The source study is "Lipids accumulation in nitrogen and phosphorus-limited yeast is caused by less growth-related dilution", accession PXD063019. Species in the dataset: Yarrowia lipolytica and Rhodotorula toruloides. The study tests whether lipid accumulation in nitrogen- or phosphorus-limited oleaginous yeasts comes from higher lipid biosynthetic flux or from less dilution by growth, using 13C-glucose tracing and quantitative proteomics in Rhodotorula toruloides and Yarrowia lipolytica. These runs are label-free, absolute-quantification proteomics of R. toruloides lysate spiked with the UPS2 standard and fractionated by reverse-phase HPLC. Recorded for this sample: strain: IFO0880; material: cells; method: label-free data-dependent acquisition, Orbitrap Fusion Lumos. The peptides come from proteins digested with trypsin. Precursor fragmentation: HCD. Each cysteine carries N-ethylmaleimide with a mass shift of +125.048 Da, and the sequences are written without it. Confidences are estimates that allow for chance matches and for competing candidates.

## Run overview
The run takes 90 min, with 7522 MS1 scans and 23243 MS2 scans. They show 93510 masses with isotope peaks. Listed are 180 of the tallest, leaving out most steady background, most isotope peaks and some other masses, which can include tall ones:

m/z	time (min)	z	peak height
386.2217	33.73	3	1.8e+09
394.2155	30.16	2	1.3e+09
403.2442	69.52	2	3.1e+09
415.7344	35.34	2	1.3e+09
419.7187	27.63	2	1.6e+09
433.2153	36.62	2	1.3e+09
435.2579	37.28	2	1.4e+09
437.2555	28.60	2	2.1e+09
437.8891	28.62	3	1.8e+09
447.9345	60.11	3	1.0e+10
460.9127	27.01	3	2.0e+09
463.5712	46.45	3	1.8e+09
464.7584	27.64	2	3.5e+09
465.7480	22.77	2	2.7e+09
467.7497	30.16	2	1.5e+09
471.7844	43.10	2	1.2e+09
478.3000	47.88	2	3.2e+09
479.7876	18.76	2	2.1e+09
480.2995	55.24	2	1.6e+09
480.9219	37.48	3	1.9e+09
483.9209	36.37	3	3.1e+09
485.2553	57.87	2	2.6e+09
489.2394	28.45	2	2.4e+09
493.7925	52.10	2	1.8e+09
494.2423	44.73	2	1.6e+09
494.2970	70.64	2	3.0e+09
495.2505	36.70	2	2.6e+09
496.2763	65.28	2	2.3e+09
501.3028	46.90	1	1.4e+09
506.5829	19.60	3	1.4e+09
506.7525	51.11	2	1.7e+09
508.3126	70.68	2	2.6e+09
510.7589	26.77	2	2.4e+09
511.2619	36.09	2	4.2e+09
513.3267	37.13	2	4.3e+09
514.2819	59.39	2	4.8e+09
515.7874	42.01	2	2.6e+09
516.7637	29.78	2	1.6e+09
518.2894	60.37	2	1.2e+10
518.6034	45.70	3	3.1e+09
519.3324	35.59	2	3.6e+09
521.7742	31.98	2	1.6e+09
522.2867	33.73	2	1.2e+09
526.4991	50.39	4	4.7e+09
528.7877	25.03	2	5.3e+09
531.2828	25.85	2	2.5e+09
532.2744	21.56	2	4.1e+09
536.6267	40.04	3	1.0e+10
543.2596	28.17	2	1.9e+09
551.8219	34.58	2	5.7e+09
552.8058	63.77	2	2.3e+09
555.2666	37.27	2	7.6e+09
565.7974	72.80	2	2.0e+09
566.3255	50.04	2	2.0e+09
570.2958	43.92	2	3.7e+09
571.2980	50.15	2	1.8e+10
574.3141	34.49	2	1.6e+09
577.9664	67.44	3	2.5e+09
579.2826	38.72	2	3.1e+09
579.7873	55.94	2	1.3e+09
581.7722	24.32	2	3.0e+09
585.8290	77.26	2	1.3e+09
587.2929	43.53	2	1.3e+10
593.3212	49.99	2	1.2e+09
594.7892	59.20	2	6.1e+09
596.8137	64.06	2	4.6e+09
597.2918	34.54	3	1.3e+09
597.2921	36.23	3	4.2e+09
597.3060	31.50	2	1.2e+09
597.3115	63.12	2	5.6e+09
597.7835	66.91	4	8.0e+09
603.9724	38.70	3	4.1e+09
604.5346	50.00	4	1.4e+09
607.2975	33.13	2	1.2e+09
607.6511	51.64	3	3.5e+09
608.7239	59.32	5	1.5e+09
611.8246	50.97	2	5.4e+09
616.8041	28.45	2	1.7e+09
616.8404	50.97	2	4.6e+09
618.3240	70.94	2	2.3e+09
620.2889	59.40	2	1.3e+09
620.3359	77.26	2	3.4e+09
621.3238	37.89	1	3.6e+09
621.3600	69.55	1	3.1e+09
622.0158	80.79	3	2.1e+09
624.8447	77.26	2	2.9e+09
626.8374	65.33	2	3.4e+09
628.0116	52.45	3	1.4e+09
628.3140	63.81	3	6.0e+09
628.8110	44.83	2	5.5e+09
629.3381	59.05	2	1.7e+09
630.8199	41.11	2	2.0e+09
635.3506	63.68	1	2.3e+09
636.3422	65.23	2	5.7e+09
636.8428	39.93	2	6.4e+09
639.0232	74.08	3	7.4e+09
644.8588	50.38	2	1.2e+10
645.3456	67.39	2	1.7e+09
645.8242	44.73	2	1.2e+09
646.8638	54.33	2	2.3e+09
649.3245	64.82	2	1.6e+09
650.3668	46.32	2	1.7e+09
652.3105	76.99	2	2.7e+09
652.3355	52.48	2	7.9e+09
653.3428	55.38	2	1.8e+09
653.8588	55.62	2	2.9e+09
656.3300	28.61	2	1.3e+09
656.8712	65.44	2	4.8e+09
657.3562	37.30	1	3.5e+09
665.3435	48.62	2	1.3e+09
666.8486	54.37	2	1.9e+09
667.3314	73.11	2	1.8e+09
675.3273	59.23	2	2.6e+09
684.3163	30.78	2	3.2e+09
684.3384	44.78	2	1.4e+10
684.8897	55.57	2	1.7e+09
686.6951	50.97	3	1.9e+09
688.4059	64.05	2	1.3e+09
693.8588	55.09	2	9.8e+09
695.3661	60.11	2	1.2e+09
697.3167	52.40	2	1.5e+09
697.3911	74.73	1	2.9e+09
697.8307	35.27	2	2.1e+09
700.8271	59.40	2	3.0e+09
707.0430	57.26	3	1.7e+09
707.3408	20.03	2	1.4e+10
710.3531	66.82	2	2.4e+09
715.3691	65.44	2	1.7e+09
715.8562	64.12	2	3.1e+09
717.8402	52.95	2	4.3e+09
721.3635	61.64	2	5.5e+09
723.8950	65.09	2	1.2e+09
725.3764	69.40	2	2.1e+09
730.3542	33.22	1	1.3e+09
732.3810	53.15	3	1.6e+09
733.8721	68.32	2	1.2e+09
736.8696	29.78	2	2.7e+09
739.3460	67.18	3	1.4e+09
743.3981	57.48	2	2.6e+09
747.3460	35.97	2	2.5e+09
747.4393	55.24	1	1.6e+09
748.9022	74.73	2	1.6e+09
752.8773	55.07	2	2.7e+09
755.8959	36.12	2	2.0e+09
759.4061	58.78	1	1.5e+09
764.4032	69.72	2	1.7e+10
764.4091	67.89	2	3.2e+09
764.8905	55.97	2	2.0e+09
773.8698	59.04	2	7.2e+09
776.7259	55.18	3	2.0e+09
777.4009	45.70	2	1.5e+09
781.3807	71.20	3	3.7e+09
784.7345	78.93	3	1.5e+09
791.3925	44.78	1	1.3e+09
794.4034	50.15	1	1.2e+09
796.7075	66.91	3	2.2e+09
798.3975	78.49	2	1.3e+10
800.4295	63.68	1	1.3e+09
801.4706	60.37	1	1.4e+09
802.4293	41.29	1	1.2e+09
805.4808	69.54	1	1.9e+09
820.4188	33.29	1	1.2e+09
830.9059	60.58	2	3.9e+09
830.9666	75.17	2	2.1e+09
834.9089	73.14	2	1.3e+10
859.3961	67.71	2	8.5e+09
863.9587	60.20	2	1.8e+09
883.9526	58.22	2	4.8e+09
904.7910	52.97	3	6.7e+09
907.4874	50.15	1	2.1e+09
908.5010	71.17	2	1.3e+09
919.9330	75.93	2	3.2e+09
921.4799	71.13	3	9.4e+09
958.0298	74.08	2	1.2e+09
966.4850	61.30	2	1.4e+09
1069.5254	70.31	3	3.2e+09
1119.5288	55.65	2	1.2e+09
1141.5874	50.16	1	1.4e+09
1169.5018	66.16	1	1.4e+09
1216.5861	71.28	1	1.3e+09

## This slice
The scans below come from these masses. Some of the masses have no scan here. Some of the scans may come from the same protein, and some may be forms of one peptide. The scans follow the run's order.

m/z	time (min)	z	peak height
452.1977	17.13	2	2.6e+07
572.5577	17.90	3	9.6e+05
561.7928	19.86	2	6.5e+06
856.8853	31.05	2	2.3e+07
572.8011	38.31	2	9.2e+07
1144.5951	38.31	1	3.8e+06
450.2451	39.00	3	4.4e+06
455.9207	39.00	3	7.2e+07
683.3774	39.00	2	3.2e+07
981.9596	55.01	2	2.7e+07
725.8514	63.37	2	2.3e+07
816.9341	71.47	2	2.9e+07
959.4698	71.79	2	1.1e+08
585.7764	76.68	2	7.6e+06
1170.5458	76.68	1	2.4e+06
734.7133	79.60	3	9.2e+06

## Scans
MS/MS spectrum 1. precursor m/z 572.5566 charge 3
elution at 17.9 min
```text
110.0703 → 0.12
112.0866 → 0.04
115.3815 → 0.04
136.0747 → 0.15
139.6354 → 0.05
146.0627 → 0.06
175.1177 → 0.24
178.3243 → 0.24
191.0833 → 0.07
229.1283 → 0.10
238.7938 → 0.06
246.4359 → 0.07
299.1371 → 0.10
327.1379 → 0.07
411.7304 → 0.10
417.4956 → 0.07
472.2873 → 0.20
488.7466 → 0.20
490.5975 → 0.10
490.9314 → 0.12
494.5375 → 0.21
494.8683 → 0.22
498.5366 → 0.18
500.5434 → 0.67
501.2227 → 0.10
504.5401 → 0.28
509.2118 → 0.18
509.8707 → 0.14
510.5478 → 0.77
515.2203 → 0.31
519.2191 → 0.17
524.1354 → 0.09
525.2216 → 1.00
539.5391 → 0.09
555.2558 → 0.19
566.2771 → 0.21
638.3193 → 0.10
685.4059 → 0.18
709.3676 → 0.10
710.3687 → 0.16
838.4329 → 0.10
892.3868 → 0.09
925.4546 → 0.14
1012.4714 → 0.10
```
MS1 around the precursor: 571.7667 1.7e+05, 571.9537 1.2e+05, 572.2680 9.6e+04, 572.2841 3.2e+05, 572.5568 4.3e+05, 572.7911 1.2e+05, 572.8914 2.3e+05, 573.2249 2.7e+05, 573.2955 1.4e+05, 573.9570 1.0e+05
Top hit: none found

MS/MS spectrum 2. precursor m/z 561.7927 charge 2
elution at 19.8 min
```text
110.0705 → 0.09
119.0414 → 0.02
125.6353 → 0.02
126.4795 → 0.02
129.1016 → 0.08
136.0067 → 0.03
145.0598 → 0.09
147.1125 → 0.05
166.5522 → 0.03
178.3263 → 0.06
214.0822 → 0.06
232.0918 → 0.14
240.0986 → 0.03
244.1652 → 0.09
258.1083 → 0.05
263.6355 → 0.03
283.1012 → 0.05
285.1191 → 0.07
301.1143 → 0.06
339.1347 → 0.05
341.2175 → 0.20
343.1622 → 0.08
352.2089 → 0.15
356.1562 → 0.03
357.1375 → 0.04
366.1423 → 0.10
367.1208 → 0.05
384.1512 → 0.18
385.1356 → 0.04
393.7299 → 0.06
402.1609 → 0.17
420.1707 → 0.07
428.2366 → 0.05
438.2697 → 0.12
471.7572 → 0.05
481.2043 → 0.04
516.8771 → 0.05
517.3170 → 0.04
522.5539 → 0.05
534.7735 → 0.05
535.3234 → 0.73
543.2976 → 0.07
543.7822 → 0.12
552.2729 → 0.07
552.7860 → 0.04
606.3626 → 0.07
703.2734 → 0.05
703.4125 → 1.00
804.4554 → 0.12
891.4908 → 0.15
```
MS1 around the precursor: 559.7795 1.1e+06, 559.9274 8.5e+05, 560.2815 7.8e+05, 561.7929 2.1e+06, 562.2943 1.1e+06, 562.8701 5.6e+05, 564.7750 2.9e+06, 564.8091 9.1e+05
Top hit: SGSSTPAPPPPK, confident
From: BY PROTMAP: gi|342321297|gb|EGU13231.1| putative Transporter [Rhodotorula glutinis ATCC 204091] (FGENESH: predicted gene_9.355, A0A0K3CJN8)
Annotation:
* 129.1016 = y1-H2O
* 145.0598 = b2
* 147.1125 = y1
* 214.0822 = b3-H2O
* 232.0918 = b3
* 244.1652 = y2
* 301.1143 = b4-H2O
* 341.2175 = y3
* 352.2089 = y7(2+)
* 393.7299 = y8-H2O(2+)
* 402.1609 = b5-H2O
* 420.1707 = b5
* 438.2697 = y4
* 535.3234 = y5
* 552.7860 = precursor-H2O(2+)
* 606.3626 = y6
* 703.4125 = y7
* 804.4554 = y8
* 891.4908 = y9

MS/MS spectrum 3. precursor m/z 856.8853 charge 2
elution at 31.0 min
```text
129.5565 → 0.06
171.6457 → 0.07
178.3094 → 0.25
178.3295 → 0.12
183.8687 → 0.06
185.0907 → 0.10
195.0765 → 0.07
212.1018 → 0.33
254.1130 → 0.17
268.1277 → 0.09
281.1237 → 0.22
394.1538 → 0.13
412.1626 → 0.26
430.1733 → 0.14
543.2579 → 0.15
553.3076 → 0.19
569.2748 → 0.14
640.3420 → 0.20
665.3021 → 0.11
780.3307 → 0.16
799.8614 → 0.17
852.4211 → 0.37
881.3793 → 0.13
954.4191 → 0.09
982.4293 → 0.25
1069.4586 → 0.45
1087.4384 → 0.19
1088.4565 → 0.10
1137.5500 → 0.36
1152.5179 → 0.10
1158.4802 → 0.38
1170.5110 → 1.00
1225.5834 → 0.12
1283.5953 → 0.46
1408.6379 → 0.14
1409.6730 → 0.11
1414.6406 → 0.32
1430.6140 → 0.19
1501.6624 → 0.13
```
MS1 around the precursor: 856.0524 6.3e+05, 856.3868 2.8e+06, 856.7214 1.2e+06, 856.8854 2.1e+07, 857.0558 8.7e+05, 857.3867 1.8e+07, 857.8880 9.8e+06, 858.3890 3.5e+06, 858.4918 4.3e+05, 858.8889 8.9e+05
Top hit: NPSMITSTTDTSDSQK, confident
From: BY PROTMAP: gi|472583782|gb|EMS21406.1| GATA transcription factor [Rhodosporidium toruloides NP11] gi|647402199|emb|CDR48480.1| RHTO0S18e00980g1_1 [Rhodosporidium toruloides] (FGENESH: predicted gene_4.90, A0A0K3CC29)
Annotation:
* 185.0907 = PS internal
* 195.0765 = b2-NH3
* 212.1018 = b2
* 281.1237 = b3-H2O
* 412.1626 = b4-H2O
* 430.1733 = b4
* 543.2579 = b5
* 665.3021 = y6
* 780.3307 = y7
* 799.8614 = y15(2+)
* 881.3793 = y8
* 982.4293 = y9
* 1069.4586 = y10
* 1170.5110 = y11
* 1283.5953 = y12
* 1414.6406 = y13
* 1501.6624 = y14

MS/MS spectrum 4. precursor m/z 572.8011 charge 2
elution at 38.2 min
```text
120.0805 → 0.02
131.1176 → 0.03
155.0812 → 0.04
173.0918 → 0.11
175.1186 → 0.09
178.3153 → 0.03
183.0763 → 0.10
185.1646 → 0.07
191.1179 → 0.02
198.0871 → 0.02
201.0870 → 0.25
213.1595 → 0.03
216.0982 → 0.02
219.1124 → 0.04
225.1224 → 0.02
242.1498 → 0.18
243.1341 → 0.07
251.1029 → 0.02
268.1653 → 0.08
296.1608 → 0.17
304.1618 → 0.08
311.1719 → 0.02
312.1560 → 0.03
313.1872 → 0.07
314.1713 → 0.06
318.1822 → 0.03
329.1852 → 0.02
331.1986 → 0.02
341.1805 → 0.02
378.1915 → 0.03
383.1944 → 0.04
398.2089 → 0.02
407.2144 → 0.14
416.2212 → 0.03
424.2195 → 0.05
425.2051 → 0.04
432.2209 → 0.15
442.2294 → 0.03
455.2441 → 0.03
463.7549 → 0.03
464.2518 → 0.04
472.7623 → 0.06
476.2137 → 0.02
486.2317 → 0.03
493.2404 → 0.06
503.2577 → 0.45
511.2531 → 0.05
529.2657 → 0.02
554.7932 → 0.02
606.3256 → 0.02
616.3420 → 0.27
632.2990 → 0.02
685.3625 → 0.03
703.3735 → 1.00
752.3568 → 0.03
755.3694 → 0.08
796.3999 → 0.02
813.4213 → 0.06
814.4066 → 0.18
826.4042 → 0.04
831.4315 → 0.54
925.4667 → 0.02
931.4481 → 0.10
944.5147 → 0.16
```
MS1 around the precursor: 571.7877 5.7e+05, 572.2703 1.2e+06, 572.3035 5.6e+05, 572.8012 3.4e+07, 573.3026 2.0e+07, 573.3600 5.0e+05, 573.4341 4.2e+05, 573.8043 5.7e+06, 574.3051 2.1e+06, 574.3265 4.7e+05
Top hit: EALQSLAQER, confident
From: BY PROTMAP: gi|342321297|gb|EGU13231.1| putative Transporter [Rhodotorula glutinis ATCC 204091] (FGENESH: predicted gene_9.355, A0A0K3CJN8)
Annotation:
* 173.0918 = a2
* 175.1186 = y1
* 183.0763 = b2-H2O
* 198.0871 = QS-H2O internal
* 201.0870 = b2
* 216.0982 = QS internal
* 242.1498 = LQ internal
* 296.1608 = b3-H2O
* 304.1618 = y2
* 311.1719 = LQS-H2O internal
* 313.1872 = ALQ internal
* 314.1713 = b3
* 329.1852 = LQS internal
* 407.2144 = y7-H2O(2+)
* 416.2212 = y7(2+)
* 424.2195 = b4-H2O
* 425.2051 = b4-NH3
* 432.2209 = y3
* 442.2294 = b4
* 463.7549 = y8-H2O(2+)
* 464.2518 = y8-NH3(2+)
* 472.7623 = y8(2+)
* 486.2317 = y4-NH3
* 503.2577 = y4
* 511.2531 = b5-H2O
* 529.2657 = b5
* 616.3420 = y5
* 685.3625 = y6-H2O
* 703.3735 = y6
* 813.4213 = y7-H2O
* 814.4066 = y7-NH3
* 831.4315 = y7
* 944.5147 = y8

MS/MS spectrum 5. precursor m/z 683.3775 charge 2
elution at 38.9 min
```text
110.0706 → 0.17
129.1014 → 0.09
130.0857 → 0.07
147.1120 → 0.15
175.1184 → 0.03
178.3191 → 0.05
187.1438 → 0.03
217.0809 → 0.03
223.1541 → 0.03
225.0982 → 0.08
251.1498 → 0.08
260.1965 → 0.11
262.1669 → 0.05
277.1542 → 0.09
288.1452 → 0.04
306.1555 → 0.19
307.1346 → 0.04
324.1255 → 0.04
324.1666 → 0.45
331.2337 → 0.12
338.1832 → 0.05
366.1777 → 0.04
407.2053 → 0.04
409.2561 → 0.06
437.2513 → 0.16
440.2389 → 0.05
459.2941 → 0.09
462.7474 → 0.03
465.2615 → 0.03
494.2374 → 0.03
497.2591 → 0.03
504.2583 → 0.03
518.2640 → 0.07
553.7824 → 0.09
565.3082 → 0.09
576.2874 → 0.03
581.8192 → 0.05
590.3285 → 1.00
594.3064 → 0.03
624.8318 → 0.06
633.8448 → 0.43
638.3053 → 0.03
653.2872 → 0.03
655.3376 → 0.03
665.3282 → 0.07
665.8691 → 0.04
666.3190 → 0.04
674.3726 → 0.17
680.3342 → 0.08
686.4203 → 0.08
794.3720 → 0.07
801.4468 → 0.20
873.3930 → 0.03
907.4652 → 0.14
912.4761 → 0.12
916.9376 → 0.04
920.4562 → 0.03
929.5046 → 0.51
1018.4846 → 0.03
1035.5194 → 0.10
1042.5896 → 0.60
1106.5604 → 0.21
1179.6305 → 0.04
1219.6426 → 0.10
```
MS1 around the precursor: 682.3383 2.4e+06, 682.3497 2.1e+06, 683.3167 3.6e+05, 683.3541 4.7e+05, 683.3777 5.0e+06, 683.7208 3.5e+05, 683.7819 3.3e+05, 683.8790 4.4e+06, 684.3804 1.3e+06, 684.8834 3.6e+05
Top hit: VSHLQDNIQALK, confident
From: BY PROTMAP: gi|472580647|gb|EMS18431.1| aryl-alcohol dehydrogenase [Rhodosporidium toruloides NP11] gi|647397134|emb|CDR39928.1| RHTO0S04e12156g1_1 [Rhodosporidium toruloides] (FGENESH: predicted gene_8.479, A0A0K3CIH7)
Annotation:
* 110.0706 = imm. H
* 129.1014 = y1-H2O
* 130.0857 = y1-NH3
* 147.1120 = y1
* 223.1541 = HL-CO internal
* 225.0982 = SH internal
* 251.1498 = HL internal
* 260.1965 = y2
* 306.1555 = b3-H2O
* 324.1666 = b3
* 331.2337 = y3
* 338.1832 = SHL internal
* 409.2561 = a4
* 437.2513 = b4
* 459.2941 = y4
* 465.2615 = y8(2+)
* 494.2374 = HLQD internal
* 518.2640 = b9(2+)
* 553.7824 = b10(2+)
* 565.3082 = b5
* 581.8192 = y10-NH3(2+)
* 590.3285 = y10(2+)
* 624.8318 = y11-H2O(2+)
* 633.8448 = y11(2+)
* 674.3726 = precursor-H2O(2+)
* 680.3342 = b6
* 686.4203 = y6
* 794.3720 = b7
* 801.4468 = y7
* 907.4652 = b8
* 912.4761 = y8-NH3
* 929.5046 = y8
* 1018.4846 = b9-NH3
* 1035.5194 = b9
* 1042.5896 = y9
* 1106.5604 = b10
* 1219.6426 = b11

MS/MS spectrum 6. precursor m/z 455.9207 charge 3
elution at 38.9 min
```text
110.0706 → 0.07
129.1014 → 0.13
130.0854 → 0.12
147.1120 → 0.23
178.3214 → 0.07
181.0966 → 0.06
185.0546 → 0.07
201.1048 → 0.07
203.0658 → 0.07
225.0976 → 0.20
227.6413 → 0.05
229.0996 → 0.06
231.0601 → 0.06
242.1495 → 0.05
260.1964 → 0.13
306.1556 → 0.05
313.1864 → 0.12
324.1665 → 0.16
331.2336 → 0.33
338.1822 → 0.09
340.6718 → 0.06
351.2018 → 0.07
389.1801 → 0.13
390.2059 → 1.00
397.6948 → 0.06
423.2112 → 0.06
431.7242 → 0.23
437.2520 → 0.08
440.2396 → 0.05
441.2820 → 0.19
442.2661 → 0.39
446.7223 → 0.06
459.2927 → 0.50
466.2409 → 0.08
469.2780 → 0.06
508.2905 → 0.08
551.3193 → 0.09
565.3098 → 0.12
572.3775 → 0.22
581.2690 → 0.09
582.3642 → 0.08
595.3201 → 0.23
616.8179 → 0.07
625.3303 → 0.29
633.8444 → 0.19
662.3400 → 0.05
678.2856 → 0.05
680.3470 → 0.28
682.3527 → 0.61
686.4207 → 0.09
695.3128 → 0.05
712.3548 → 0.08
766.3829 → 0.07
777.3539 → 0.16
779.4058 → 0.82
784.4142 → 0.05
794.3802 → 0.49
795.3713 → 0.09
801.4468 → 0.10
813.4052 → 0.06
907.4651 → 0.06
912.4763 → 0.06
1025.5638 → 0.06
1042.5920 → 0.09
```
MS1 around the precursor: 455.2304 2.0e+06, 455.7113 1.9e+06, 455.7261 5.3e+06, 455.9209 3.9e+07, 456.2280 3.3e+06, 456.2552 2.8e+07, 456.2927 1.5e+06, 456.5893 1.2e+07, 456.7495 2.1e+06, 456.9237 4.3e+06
Same neutral mass as scan 5, at another charge and at about the same time. Recurring here: that scan's y1, y2, y3, y4, y6, y7, y9 and y11(2+).
Top hit: VSHLQDNIQALK, confident
From: BY PROTMAP: gi|472580647|gb|EMS18431.1| aryl-alcohol dehydrogenase [Rhodosporidium toruloides NP11] gi|647397134|emb|CDR39928.1| RHTO0S04e12156g1_1 [Rhodosporidium toruloides] (FGENESH: predicted gene_8.479, A0A0K3CIH7)
Annotation:
* 110.0706 = imm. H
* 129.1014 = y1-H2O
* 130.0854 = y1-NH3
* 147.1120 = y1
* 225.0976 = SH internal
* 242.1495 = LQ internal
* 260.1964 = y2
* 306.1556 = b3-H2O
* 313.1864 = IQA internal
* 324.1665 = b3
* 331.2336 = y3
* 338.1822 = SHL internal
* 340.6718 = b6(2+)
* 389.1801 = b7-NH3(2+)
* 397.6948 = b7(2+)
* 437.2520 = b4
* 441.2820 = y4-H2O
* 442.2661 = y4-NH3
* 459.2927 = y4
* 466.2409 = SHLQ internal
* 565.3098 = b5
* 572.3775 = y5
* 625.3303 = y11-NH3(2+)
* 633.8444 = y11(2+)
* 686.4207 = y6
* 766.3829 = a7
* 777.3539 = b7-NH3
* 784.4142 = y7-NH3
* 794.3802 = b7
* 801.4468 = y7
* 907.4651 = b8
* 912.4763 = y8-NH3
* 1025.5638 = y9-NH3
* 1042.5920 = y9
Probably mixed in: MPSSFSVR (2+), giving b2 229.0996, y4 508.2905, y5 595.3201, y6 682.3527, y7 779.4058

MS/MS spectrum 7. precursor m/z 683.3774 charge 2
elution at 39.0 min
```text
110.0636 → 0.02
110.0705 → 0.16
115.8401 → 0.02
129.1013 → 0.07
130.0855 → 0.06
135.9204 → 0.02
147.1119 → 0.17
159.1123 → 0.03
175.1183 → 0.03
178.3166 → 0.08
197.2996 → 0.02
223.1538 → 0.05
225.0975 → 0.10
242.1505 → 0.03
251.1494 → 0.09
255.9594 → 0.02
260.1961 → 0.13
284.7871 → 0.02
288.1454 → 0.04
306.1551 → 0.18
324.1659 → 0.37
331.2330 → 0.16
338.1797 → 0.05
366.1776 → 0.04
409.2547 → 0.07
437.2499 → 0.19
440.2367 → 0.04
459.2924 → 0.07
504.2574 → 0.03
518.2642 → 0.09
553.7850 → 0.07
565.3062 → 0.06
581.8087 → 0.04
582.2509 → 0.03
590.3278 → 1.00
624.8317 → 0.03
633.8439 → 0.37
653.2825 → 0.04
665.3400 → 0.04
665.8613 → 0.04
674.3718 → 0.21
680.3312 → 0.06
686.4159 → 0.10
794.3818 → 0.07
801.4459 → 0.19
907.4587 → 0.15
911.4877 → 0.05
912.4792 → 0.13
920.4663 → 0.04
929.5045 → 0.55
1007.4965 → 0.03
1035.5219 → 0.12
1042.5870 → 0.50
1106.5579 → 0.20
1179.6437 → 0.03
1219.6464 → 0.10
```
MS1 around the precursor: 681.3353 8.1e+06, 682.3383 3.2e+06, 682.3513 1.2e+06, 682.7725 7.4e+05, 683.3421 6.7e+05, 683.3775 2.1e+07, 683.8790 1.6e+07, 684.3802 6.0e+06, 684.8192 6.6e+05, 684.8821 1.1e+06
Same neutral mass as scan 6, in a different charge state and at about the same time. Recurring here: scan 6's y1, y2, y3, y4, y6, y7, y9 and y11(2+).
Top hit: VSHLQDNIQALK, confident
From: BY PROTMAP: gi|472580647|gb|EMS18431.1| aryl-alcohol dehydrogenase [Rhodosporidium toruloides NP11] gi|647397134|emb|CDR39928.1| RHTO0S04e12156g1_1 [Rhodosporidium toruloides] (FGENESH: predicted gene_8.479, A0A0K3CIH7)
Annotation:
* 110.0705 = imm. H
* 129.1013 = y1-H2O
* 130.0855 = y1-NH3
* 147.1119 = y1
* 159.1123 = a2
* 223.1538 = HL-CO internal
* 225.0975 = SH internal
* 242.1505 = LQ internal
* 251.1494 = HL internal
* 260.1961 = y2
* 306.1551 = b3-H2O
* 324.1659 = b3
* 331.2330 = y3
* 338.1797 = SHL internal
* 409.2547 = a4
* 437.2499 = b4
* 459.2924 = y4
* 518.2642 = b9(2+)
* 553.7850 = b10(2+)
* 565.3062 = b5
* 581.8087 = y10-NH3(2+)
* 590.3278 = y10(2+)
* 624.8317 = y11-H2O(2+)
* 633.8439 = y11(2+)
* 674.3718 = precursor-H2O(2+)
* 680.3312 = b6
* 686.4159 = y6
* 794.3818 = b7
* 801.4459 = y7
* 907.4587 = b8
* 911.4877 = y8-H2O
* 912.4792 = y8-NH3
* 929.5045 = y8
* 1035.5219 = b9
* 1042.5870 = y9
* 1106.5579 = b10
* 1179.6437 = y10
* 1219.6464 = b11

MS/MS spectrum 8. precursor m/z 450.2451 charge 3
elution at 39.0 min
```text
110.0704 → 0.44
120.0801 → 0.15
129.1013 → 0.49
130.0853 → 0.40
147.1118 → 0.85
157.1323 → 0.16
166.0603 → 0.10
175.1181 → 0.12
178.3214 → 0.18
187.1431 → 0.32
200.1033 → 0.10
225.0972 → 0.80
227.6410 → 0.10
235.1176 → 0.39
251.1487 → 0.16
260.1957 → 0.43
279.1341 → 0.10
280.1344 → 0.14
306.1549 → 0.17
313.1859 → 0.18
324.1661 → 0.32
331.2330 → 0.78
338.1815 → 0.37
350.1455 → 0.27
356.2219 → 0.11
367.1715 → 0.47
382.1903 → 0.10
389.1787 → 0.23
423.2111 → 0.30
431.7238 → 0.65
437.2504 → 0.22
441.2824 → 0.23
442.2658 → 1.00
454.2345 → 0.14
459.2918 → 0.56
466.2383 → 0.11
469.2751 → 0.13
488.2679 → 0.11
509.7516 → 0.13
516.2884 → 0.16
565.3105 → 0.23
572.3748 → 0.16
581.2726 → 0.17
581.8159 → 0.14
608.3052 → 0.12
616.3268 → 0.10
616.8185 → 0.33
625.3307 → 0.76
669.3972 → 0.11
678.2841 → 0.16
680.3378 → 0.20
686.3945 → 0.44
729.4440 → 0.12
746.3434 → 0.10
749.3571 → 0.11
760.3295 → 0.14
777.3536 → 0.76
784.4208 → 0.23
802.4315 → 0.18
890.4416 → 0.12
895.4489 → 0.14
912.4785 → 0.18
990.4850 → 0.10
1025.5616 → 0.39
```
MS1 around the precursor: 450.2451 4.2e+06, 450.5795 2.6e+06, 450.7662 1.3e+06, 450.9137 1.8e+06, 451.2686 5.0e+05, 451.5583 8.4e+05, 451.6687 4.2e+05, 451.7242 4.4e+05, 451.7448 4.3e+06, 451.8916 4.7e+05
Compared with scan 7, this peptide measures about 17.03 Da lighter. Recurring here: that scan's b3, b4, b5, b6, y1, y2, y3 and y4. Moved by the same mass, divided by the ion's charge: that scan's b7 to 777.3536, b8 to 890.4416, b9(2+) to 509.7516, y6 to 669.3972, y7 to 784.4208.
Top hit: VSHLQDN[Ammonia-loss]IQALK, probable
From: BY PROTMAP: gi|472580647|gb|EMS18431.1| aryl-alcohol dehydrogenase [Rhodosporidium toruloides NP11] gi|647397134|emb|CDR39928.1| RHTO0S04e12156g1_1 [Rhodosporidium toruloides] (FGENESH: predicted gene_8.479, A0A0K3CIH7)
Annotation:
* 110.0704 = imm. H
* 129.1013 = y1-H2O
* 130.0853 = y1-NH3
* 147.1118 = y1
* 200.1033 = QA internal
* 225.0972 = SH internal
* 251.1487 = HL internal
* 260.1957 = y2
* 306.1549 = b3-H2O
* 313.1859 = IQA internal
* 324.1661 = b3
* 331.2330 = y3
* 338.1815 = SHL internal
* 389.1787 = b7(2+)
* 437.2504 = b4
* 441.2824 = y4-H2O
* 442.2658 = y4-NH3
* 459.2918 = y4
* 466.2383 = SHLQ internal
* 509.7516 = b9(2+)
* 565.3105 = b5
* 572.3748 = y5
* 581.8159 = y10(2+)
* 616.3268 = y11-H2O(2+)
* 616.8185 = y11-NH3(2+)
* 625.3307 = y11(2+)
* 669.3972 = y6
* 680.3378 = b6
* 749.3571 = a7
* 760.3295 = b7-NH3
* 777.3536 = b7
* 784.4208 = y7
* 890.4416 = b8
* 895.4489 = y8-NH3
* 912.4785 = y8
* 1025.5616 = y9

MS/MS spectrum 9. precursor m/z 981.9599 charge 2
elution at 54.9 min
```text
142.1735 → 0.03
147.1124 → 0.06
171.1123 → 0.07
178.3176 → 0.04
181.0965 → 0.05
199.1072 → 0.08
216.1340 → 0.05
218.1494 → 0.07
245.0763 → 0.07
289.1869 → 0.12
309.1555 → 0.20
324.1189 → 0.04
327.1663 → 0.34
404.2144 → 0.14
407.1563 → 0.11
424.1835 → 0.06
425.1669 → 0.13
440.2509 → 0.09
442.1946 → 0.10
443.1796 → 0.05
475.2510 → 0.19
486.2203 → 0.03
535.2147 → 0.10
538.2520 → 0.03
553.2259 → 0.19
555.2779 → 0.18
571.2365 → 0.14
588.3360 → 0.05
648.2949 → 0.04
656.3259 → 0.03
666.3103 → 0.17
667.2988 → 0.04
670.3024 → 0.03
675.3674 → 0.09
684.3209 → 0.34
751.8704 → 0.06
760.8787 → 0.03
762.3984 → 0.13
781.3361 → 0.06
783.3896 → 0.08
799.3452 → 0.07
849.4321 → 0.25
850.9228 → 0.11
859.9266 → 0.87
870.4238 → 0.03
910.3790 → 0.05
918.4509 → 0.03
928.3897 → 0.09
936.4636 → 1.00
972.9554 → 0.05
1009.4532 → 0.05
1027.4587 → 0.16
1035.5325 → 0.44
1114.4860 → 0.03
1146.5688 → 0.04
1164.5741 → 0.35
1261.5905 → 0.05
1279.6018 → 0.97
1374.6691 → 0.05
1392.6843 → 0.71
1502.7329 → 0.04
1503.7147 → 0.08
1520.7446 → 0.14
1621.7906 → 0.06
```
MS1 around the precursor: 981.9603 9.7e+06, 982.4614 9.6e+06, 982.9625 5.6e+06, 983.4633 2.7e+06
Top hit: EDPTQLDEVSSSSIADAAK, confident
From: BY PROTMAP: gi|342321297|gb|EGU13231.1| putative Transporter [Rhodotorula glutinis ATCC 204091] (FGENESH: predicted gene_9.355, A0A0K3CJN8)
Annotation:
* 147.1124 = y1
* 171.1123 = PT-CO internal
* 181.0965 = PT-H2O internal
* 199.1072 = PT internal
* 218.1494 = y2
* 245.0763 = b2
* 289.1869 = y3
* 309.1555 = PTQ-H2O internal
* 324.1189 = b3-H2O
* 327.1663 = PTQ internal
* 404.2144 = y4
* 425.1669 = b4-H2O
* 440.2509 = PTQL internal
* 442.1946 = DPTQ internal
* 443.1796 = b4
* 475.2510 = y5
* 486.2203 = QLDE internal
* 553.2259 = b5-H2O
* 555.2779 = PTQLD internal
* 571.2365 = b5
* 588.3360 = y6
* 656.3259 = a6
* 666.3103 = b6-H2O
* 667.2988 = b6-NH3
* 675.3674 = y7
* 684.3209 = b6
* 751.8704 = y15-H2O(2+)
* 760.8787 = y15(2+)
* 762.3984 = y8
* 781.3361 = b7-H2O
* 799.3452 = b7
* 849.4321 = y9
* 850.9228 = y17-H2O(2+)
* 859.9266 = y17(2+)
* 910.3790 = b8-H2O
* 918.4509 = y10-H2O
* 928.3897 = b8
* 936.4636 = y10
* 972.9554 = precursor-H2O(2+)
* 1009.4532 = b9-H2O
* 1027.4587 = b9
* 1035.5325 = y11
* 1114.4860 = b10
* 1146.5688 = y12-H2O
* 1164.5741 = y12
* 1261.5905 = y13-H2O
* 1279.6018 = y13
* 1374.6691 = y14-H2O
* 1392.6843 = y14
* 1502.7329 = y15-H2O
* 1503.7147 = y15-NH3
* 1520.7446 = y15
* 1621.7906 = y16

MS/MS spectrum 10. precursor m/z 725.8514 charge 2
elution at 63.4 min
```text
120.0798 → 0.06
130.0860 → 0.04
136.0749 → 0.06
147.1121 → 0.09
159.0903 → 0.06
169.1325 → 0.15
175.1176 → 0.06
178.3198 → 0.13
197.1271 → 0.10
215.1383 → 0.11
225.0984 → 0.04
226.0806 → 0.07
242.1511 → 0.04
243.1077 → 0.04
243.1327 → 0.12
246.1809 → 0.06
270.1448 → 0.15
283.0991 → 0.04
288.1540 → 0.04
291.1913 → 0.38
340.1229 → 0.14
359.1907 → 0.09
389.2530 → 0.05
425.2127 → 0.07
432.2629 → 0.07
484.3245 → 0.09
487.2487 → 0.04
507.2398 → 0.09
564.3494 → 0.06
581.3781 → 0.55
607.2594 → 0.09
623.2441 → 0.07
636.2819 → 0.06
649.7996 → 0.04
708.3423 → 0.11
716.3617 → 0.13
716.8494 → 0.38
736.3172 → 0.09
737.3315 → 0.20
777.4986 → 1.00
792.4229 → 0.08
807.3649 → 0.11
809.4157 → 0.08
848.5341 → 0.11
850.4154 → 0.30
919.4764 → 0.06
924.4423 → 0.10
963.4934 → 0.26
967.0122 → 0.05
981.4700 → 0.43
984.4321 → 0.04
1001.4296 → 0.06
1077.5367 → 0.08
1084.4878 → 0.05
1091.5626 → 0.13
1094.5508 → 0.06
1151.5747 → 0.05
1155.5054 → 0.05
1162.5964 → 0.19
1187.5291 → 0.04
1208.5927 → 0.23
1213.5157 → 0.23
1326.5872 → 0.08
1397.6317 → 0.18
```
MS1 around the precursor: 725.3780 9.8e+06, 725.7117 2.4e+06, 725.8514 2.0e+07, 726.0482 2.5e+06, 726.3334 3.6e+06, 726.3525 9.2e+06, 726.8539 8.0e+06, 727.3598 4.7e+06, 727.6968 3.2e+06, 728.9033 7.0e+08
Top hit: QNGGLGDTEFWVK, confident
From: BY PROTMAP: gi|472583782|gb|EMS21406.1| GATA transcription factor [Rhodosporidium toruloides NP11] gi|647402199|emb|CDR48480.1| RHTO0S18e00980g1_1 [Rhodosporidium toruloides] (FGENESH: predicted gene_4.90, A0A0K3CC29)
Annotation:
* 120.0798 = imm. F
* 130.0860 = y1-NH3
* 147.1121 = y1
* 159.0903 = imm. W
* 225.0984 = b2-H2O
* 226.0806 = b2-NH3
* 243.1077 = b2
* 246.1809 = y2
* 283.0991 = b3-NH3
* 340.1229 = b4-NH3
* 432.2629 = y3
* 716.8494 = precursor-H2O(2+)
* 809.4157 = y6
* 924.4423 = y7
* 981.4700 = y8
* 1001.4296 = b10-H2O
* 1077.5367 = y9-NH3
* 1094.5508 = y9
* 1151.5747 = y10
* 1187.5291 = b11-H2O
* 1208.5927 = y11
Probably mixed in: IENYAPHSDGELAPVPPLVR (3+), giving y1 175.1176, b2 243.1327, y4 484.3245, y5 581.3781, y7 777.4986, y8 848.5341, b11 1213.5157, b12 1326.5872, b13 1397.6317

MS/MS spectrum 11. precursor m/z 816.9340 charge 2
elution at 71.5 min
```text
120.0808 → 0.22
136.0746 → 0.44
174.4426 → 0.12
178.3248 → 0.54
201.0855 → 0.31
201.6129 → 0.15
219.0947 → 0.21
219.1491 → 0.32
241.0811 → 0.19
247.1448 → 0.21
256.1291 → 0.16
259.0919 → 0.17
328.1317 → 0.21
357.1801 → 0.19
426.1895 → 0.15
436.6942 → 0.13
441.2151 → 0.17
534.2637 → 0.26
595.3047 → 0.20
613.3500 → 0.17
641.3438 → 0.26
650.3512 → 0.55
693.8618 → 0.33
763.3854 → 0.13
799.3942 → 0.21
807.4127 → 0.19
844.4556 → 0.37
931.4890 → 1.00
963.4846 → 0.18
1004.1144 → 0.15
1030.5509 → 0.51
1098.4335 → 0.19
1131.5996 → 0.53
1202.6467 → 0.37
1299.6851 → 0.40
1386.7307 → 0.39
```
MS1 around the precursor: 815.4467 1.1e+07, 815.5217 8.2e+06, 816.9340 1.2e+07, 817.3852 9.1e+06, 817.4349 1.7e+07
Top hit: FVSPATVSPEWALTK, confident
From: DH domain-containing protein (AAT19DRAFT_14959, A0A2T0A9K0)
Annotation:
* 120.0808 = imm. F
* 219.1491 = a2
* 247.1448 = b2
* 256.1291 = SPA internal
* 641.3438 = y12-H2O(2+)
* 650.3512 = y12(2+)
* 693.8618 = y13(2+)
* 844.4556 = y7
* 931.4890 = y8
* 1030.5509 = y9
* 1131.5996 = y10
* 1202.6467 = y11
* 1299.6851 = y12
* 1386.7307 = y13

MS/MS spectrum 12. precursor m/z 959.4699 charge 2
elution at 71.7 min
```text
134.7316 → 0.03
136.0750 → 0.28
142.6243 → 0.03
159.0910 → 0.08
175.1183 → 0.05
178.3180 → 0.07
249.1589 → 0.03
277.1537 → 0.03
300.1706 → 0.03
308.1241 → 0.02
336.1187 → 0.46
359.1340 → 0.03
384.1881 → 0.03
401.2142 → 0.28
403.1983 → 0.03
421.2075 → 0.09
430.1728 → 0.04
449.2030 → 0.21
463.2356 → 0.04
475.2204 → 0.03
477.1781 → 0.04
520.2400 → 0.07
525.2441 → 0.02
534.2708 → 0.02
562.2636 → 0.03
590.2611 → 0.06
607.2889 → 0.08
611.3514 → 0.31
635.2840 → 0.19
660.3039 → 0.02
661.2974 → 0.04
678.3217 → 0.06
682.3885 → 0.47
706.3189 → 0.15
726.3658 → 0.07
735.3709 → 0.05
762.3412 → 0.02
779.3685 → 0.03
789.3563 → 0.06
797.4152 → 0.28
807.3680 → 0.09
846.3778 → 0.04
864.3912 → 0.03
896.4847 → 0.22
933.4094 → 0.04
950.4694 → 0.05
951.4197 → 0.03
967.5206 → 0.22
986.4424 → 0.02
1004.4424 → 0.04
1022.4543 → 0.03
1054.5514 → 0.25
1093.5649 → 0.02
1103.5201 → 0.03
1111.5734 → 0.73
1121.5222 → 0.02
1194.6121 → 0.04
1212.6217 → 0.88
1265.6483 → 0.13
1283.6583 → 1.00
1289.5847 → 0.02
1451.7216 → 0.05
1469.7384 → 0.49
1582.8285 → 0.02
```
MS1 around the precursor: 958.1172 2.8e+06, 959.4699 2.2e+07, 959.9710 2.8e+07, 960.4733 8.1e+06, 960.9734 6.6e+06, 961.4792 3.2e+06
Top hit: GDYLWATGSAVDAPLPER, confident
From: SUI1 domain-containing protein (FGENESH: predicted gene_13.81, A0A0K3CPL3)
Annotation:
* 136.0750 = imm. Y
* 159.0910 = imm. W
* 175.1183 = y1
* 249.1589 = YL-CO internal
* 277.1537 = YL internal
* 300.1706 = LW internal
* 308.1241 = a3
* 336.1187 = b3
* 384.1881 = y3-NH3
* 401.2142 = y3
* 421.2075 = a4
* 449.2030 = b4
* 463.2356 = YLW internal
* 534.2708 = YLWA internal
* 607.2889 = a5
* 611.3514 = y5
* 635.2840 = b5
* 678.3217 = a6
* 682.3885 = y6
* 706.3189 = b6
* 726.3658 = y14-H2O(2+)
* 735.3709 = y14(2+)
* 779.3685 = a7
* 789.3563 = b7-H2O
* 797.4152 = y7
* 807.3680 = b7
* 846.3778 = b8-H2O
* 864.3912 = b8
* 896.4847 = y8
* 933.4094 = b9-H2O
* 950.4694 = precursor-H2O(2+)
* 951.4197 = b9
* 967.5206 = y9
* 1004.4424 = b10-H2O
* 1022.4543 = b10
* 1054.5514 = y10
* 1093.5649 = y11-H2O
* 1103.5201 = b11-H2O
* 1111.5734 = y11
* 1121.5222 = b11
* 1194.6121 = y12-H2O
* 1212.6217 = y12
* 1265.6483 = y13-H2O
* 1283.6583 = y13
* 1289.5847 = b13-H2O
* 1451.7216 = y14-H2O
* 1469.7384 = y14
* 1582.8285 = y15

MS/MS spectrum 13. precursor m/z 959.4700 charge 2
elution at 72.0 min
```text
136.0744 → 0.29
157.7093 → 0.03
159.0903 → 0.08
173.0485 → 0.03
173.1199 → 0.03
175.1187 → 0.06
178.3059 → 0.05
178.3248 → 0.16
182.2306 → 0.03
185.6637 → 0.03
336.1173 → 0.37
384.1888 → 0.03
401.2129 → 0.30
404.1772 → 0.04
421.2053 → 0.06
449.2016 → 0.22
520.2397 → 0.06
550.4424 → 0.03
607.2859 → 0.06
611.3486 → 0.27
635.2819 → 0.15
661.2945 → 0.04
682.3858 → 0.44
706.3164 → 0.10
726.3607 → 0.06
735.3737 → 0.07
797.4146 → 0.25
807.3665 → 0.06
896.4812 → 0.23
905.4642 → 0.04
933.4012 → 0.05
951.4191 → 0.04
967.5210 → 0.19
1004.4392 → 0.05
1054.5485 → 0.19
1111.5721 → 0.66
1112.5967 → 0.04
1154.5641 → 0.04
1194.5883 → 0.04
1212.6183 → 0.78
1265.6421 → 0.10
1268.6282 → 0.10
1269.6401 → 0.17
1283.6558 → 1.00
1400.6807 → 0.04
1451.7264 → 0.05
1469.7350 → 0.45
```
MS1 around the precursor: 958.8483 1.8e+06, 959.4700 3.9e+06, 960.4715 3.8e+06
The same precursor as scan 12 and at about the same time. Shared peaks include that scan's y8, y9, y10, y11, y12, y13, y14 and y14(2+).
Top hit: GDYLWATGSAVDAPLPER, confident
From: SUI1 domain-containing protein (FGENESH: predicted gene_13.81, A0A0K3CPL3)
Annotation:
* 136.0744 = imm. Y
* 159.0903 = imm. W
* 175.1187 = y1
* 336.1173 = b3
* 384.1888 = y3-NH3
* 401.2129 = y3
* 421.2053 = a4
* 449.2016 = b4
* 607.2859 = a5
* 611.3486 = y5
* 635.2819 = b5
* 682.3858 = y6
* 706.3164 = b6
* 726.3607 = y14-H2O(2+)
* 735.3737 = y14(2+)
* 797.4146 = y7
* 807.3665 = b7
* 896.4812 = y8
* 933.4012 = b9-H2O
* 951.4191 = b9
* 967.5210 = y9
* 1004.4392 = b10-H2O
* 1054.5485 = y10
* 1111.5721 = y11
* 1212.6183 = y12
* 1265.6421 = y13-H2O
* 1283.6558 = y13
* 1451.7264 = y14-H2O
* 1469.7350 = y14

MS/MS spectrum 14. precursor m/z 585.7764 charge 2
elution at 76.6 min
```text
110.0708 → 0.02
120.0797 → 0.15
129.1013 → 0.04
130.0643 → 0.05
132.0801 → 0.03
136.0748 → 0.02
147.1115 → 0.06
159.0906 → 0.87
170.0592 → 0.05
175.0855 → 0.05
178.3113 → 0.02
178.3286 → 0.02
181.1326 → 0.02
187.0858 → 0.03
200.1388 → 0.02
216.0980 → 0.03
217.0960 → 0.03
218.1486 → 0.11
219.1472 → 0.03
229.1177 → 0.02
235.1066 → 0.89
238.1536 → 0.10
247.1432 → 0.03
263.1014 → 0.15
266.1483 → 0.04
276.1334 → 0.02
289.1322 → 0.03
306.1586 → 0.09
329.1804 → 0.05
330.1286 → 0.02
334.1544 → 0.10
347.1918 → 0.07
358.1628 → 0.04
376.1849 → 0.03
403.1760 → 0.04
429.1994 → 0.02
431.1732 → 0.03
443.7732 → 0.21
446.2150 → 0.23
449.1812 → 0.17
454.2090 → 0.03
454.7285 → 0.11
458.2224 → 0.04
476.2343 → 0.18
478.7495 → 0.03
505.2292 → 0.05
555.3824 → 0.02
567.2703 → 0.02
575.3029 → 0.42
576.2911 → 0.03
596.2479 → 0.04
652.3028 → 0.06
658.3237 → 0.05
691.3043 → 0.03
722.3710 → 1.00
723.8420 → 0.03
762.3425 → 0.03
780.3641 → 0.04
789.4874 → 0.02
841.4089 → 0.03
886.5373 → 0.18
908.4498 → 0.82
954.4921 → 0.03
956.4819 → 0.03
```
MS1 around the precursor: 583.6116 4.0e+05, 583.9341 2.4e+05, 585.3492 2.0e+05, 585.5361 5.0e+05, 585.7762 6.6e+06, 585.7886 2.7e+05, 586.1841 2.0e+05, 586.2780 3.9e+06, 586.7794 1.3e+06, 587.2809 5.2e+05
Top hit: DFWFVEEAK, confident
From: BY PROTMAP: gi|647397902|emb|CDR41309.1| RHTO0S06e00562g1_1 [Rhodosporidium toruloides] (FGENESH: predicted gene_2.20, A0A0K3C926)
Annotation:
* 120.0797 = imm. F
* 129.1013 = y1-H2O
* 147.1115 = y1
* 159.0906 = imm. W
* 200.1388 = y2-H2O
* 218.1486 = y2
* 219.1472 = FV-CO internal
* 229.1177 = VE internal
* 235.1066 = a2
* 247.1432 = FV internal
* 263.1014 = b2
* 306.1586 = FW-CO internal
* 329.1804 = y3-H2O
* 330.1286 = EEA internal
* 334.1544 = FW internal
* 347.1918 = y3
* 358.1628 = VEE internal
* 376.1849 = FVE internal
* 429.1994 = VEEA internal
* 431.1732 = b3-H2O
* 446.2150 = y7-NH3(2+)
* 449.1812 = b3
* 454.7285 = y7(2+)
* 458.2224 = y4-H2O
* 476.2343 = y4
* 505.2292 = FVEE internal
* 575.3029 = y5
* 596.2479 = b4
* 722.3710 = y6
* 908.4498 = y7

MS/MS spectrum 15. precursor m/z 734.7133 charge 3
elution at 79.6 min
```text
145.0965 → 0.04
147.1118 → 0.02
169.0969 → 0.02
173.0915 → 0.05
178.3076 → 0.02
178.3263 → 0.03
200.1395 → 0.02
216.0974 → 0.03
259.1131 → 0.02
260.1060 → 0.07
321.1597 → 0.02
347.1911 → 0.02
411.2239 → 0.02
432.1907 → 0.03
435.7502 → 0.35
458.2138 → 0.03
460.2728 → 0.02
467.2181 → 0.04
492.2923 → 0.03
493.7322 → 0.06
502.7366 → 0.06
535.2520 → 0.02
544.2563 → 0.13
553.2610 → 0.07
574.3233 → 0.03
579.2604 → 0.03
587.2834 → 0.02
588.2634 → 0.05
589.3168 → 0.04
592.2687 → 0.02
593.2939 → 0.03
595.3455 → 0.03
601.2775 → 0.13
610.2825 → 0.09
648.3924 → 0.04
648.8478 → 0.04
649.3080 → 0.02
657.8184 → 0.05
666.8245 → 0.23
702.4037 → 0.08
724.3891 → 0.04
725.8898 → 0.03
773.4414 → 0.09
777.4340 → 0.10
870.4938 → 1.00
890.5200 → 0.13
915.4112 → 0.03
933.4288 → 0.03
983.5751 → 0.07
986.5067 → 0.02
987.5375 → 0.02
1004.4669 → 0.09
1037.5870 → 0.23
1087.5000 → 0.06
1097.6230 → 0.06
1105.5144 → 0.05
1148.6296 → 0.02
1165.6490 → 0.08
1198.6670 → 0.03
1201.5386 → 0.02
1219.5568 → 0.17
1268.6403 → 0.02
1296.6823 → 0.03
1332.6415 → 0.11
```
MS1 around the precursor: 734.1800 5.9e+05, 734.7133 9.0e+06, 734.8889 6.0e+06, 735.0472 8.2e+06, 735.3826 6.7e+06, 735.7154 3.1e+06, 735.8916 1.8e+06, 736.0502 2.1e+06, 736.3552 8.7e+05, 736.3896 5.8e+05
Top hit: FGHVM[Oxidation]FPTATNLPALELAEK, confident
From: Pyridoxal phosphate-dependent transferase (FGENESH: predicted gene_3.4, A0A0K3CAL6)
Annotation:
* 145.0965 = TA-CO internal
* 147.1118 = y1
* 169.0969 = PA internal
* 173.0915 = TA internal
* 216.0974 = TN internal
* 347.1911 = y3
* 411.2239 = PALE internal
* 435.7502 = y8(2+)
* 458.2138 = b8-H2O(2+)
* 460.2728 = y4
* 467.2181 = b8(2+)
* 492.2923 = y9(2+)
* 493.7322 = b9-H2O(2+)
* 502.7366 = b9(2+)
* 544.2563 = b10-H2O(2+)
* 553.2610 = b10(2+)
* 588.2634 = b5
* 589.3168 = y5
* 595.3455 = PALELA internal
* 601.2775 = b11-H2O(2+)
* 610.2825 = b11(2+)
* 657.8184 = b12-H2O(2+)
* 666.8245 = b12(2+)
* 702.4037 = y6
* 725.8898 = y14-NH3(2+)
* 773.4414 = y7
* 870.4938 = y8
* 915.4112 = b8-H2O
* 933.4288 = b8
* 983.5751 = y9
* 1004.4669 = b9
* 1087.5000 = b10-H2O
* 1097.6230 = y10
* 1105.5144 = b10
* 1198.6670 = y11
* 1201.5386 = b11-H2O
* 1219.5568 = b11
* 1268.6403 = b12-CH4SO
* 1332.6415 = b12

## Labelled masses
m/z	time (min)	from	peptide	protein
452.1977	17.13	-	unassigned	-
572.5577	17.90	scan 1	unassigned	-
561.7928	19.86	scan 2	SGSSTPAPPPPK	BY PROTMAP: gi|342321297|gb|EGU13231.1| putative Transporter [Rhodotorula glutinis ATCC 204091] (A0A0K3CJN8)
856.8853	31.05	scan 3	NPSMITSTTDTSDSQK	BY PROTMAP: gi|472583782|gb|EMS21406.1| GATA transcription factor [Rhodosporidium toruloides NP11] gi|647402199|emb|CDR48480.1| RHTO0S18e00980g1_1 [Rhodosporidium toruloides] (A0A0K3CC29)
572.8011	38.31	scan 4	EALQSLAQER	BY PROTMAP: gi|342321297|gb|EGU13231.1| putative Transporter [Rhodotorula glutinis ATCC 204091] (A0A0K3CJN8)
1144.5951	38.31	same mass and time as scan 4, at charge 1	EALQSLAQER	BY PROTMAP: gi|342321297|gb|EGU13231.1| putative Transporter [Rhodotorula glutinis ATCC 204091] (A0A0K3CJN8)
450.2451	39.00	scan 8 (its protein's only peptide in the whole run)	VSHLQDN[Ammonia-loss]IQALK	BY PROTMAP: gi|472580647|gb|EMS18431.1| aryl-alcohol dehydrogenase [Rhodosporidium toruloides NP11] gi|647397134|emb|CDR39928.1| RHTO0S04e12156g1_1 [Rhodosporidium toruloides] (A0A0K3CIH7) (rests on one peptide)
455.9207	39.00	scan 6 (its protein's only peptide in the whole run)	VSHLQDNIQALK	BY PROTMAP: gi|472580647|gb|EMS18431.1| aryl-alcohol dehydrogenase [Rhodosporidium toruloides NP11] gi|647397134|emb|CDR39928.1| RHTO0S04e12156g1_1 [Rhodosporidium toruloides] (A0A0K3CIH7) (rests on one peptide)
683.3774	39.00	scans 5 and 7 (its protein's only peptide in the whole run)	VSHLQDNIQALK	BY PROTMAP: gi|472580647|gb|EMS18431.1| aryl-alcohol dehydrogenase [Rhodosporidium toruloides NP11] gi|647397134|emb|CDR39928.1| RHTO0S04e12156g1_1 [Rhodosporidium toruloides] (A0A0K3CIH7) (rests on one peptide)
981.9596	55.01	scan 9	EDPTQLDEVSSSSIADAAK	BY PROTMAP: gi|342321297|gb|EGU13231.1| putative Transporter [Rhodotorula glutinis ATCC 204091] (A0A0K3CJN8)
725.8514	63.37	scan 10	QNGGLGDTEFWVK	BY PROTMAP: gi|472583782|gb|EMS21406.1| GATA transcription factor [Rhodosporidium toruloides NP11] gi|647402199|emb|CDR48480.1| RHTO0S18e00980g1_1 [Rhodosporidium toruloides] (A0A0K3CC29)
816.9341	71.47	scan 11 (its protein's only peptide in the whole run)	FVSPATVSPEWALTK	DH domain-containing protein (A0A2T0A9K0) (rests on one peptide)
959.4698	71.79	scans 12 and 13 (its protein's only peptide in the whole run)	GDYLWATGSAVDAPLPER	SUI1 domain-containing protein (A0A0K3CPL3) (rests on one peptide)
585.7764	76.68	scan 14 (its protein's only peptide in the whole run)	DFWFVEEAK	BY PROTMAP: gi|647397902|emb|CDR41309.1| RHTO0S06e00562g1_1 [Rhodosporidium toruloides] (A0A0K3C926) (rests on one peptide)
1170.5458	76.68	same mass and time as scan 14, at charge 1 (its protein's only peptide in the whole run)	DFWFVEEAK	BY PROTMAP: gi|647397902|emb|CDR41309.1| RHTO0S06e00562g1_1 [Rhodosporidium toruloides] (A0A0K3C926) (rests on one peptide)
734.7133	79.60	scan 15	FGHVM[Oxidation]FPTATNLPALELAEK	Pyridoxal phosphate-dependent transferase (A0A0K3CAL6)

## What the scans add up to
- Scans 2, 4 and 9: 3 peptides of BY PROTMAP: gi|342321297|gb|EGU13231.1| putative Transporter [Rhodotorula glutinis ATCC 204091] (FGENESH: predicted gene_9.355, A0A0K3CJN8). These scans cover residues 776-785, 994-1012 and 1070-1081 of its 2200 residues.
- Scans 3 and 10: 2 peptides of BY PROTMAP: gi|472583782|gb|EMS21406.1| GATA transcription factor [Rhodosporidium toruloides NP11] gi|647402199|emb|CDR48480.1| RHTO0S18e00980g1_1 [Rhodosporidium toruloides] (FGENESH: predicted gene_4.90, A0A0K3CC29). These scans cover residues 511-526 and 763-775 of its 1127 residues.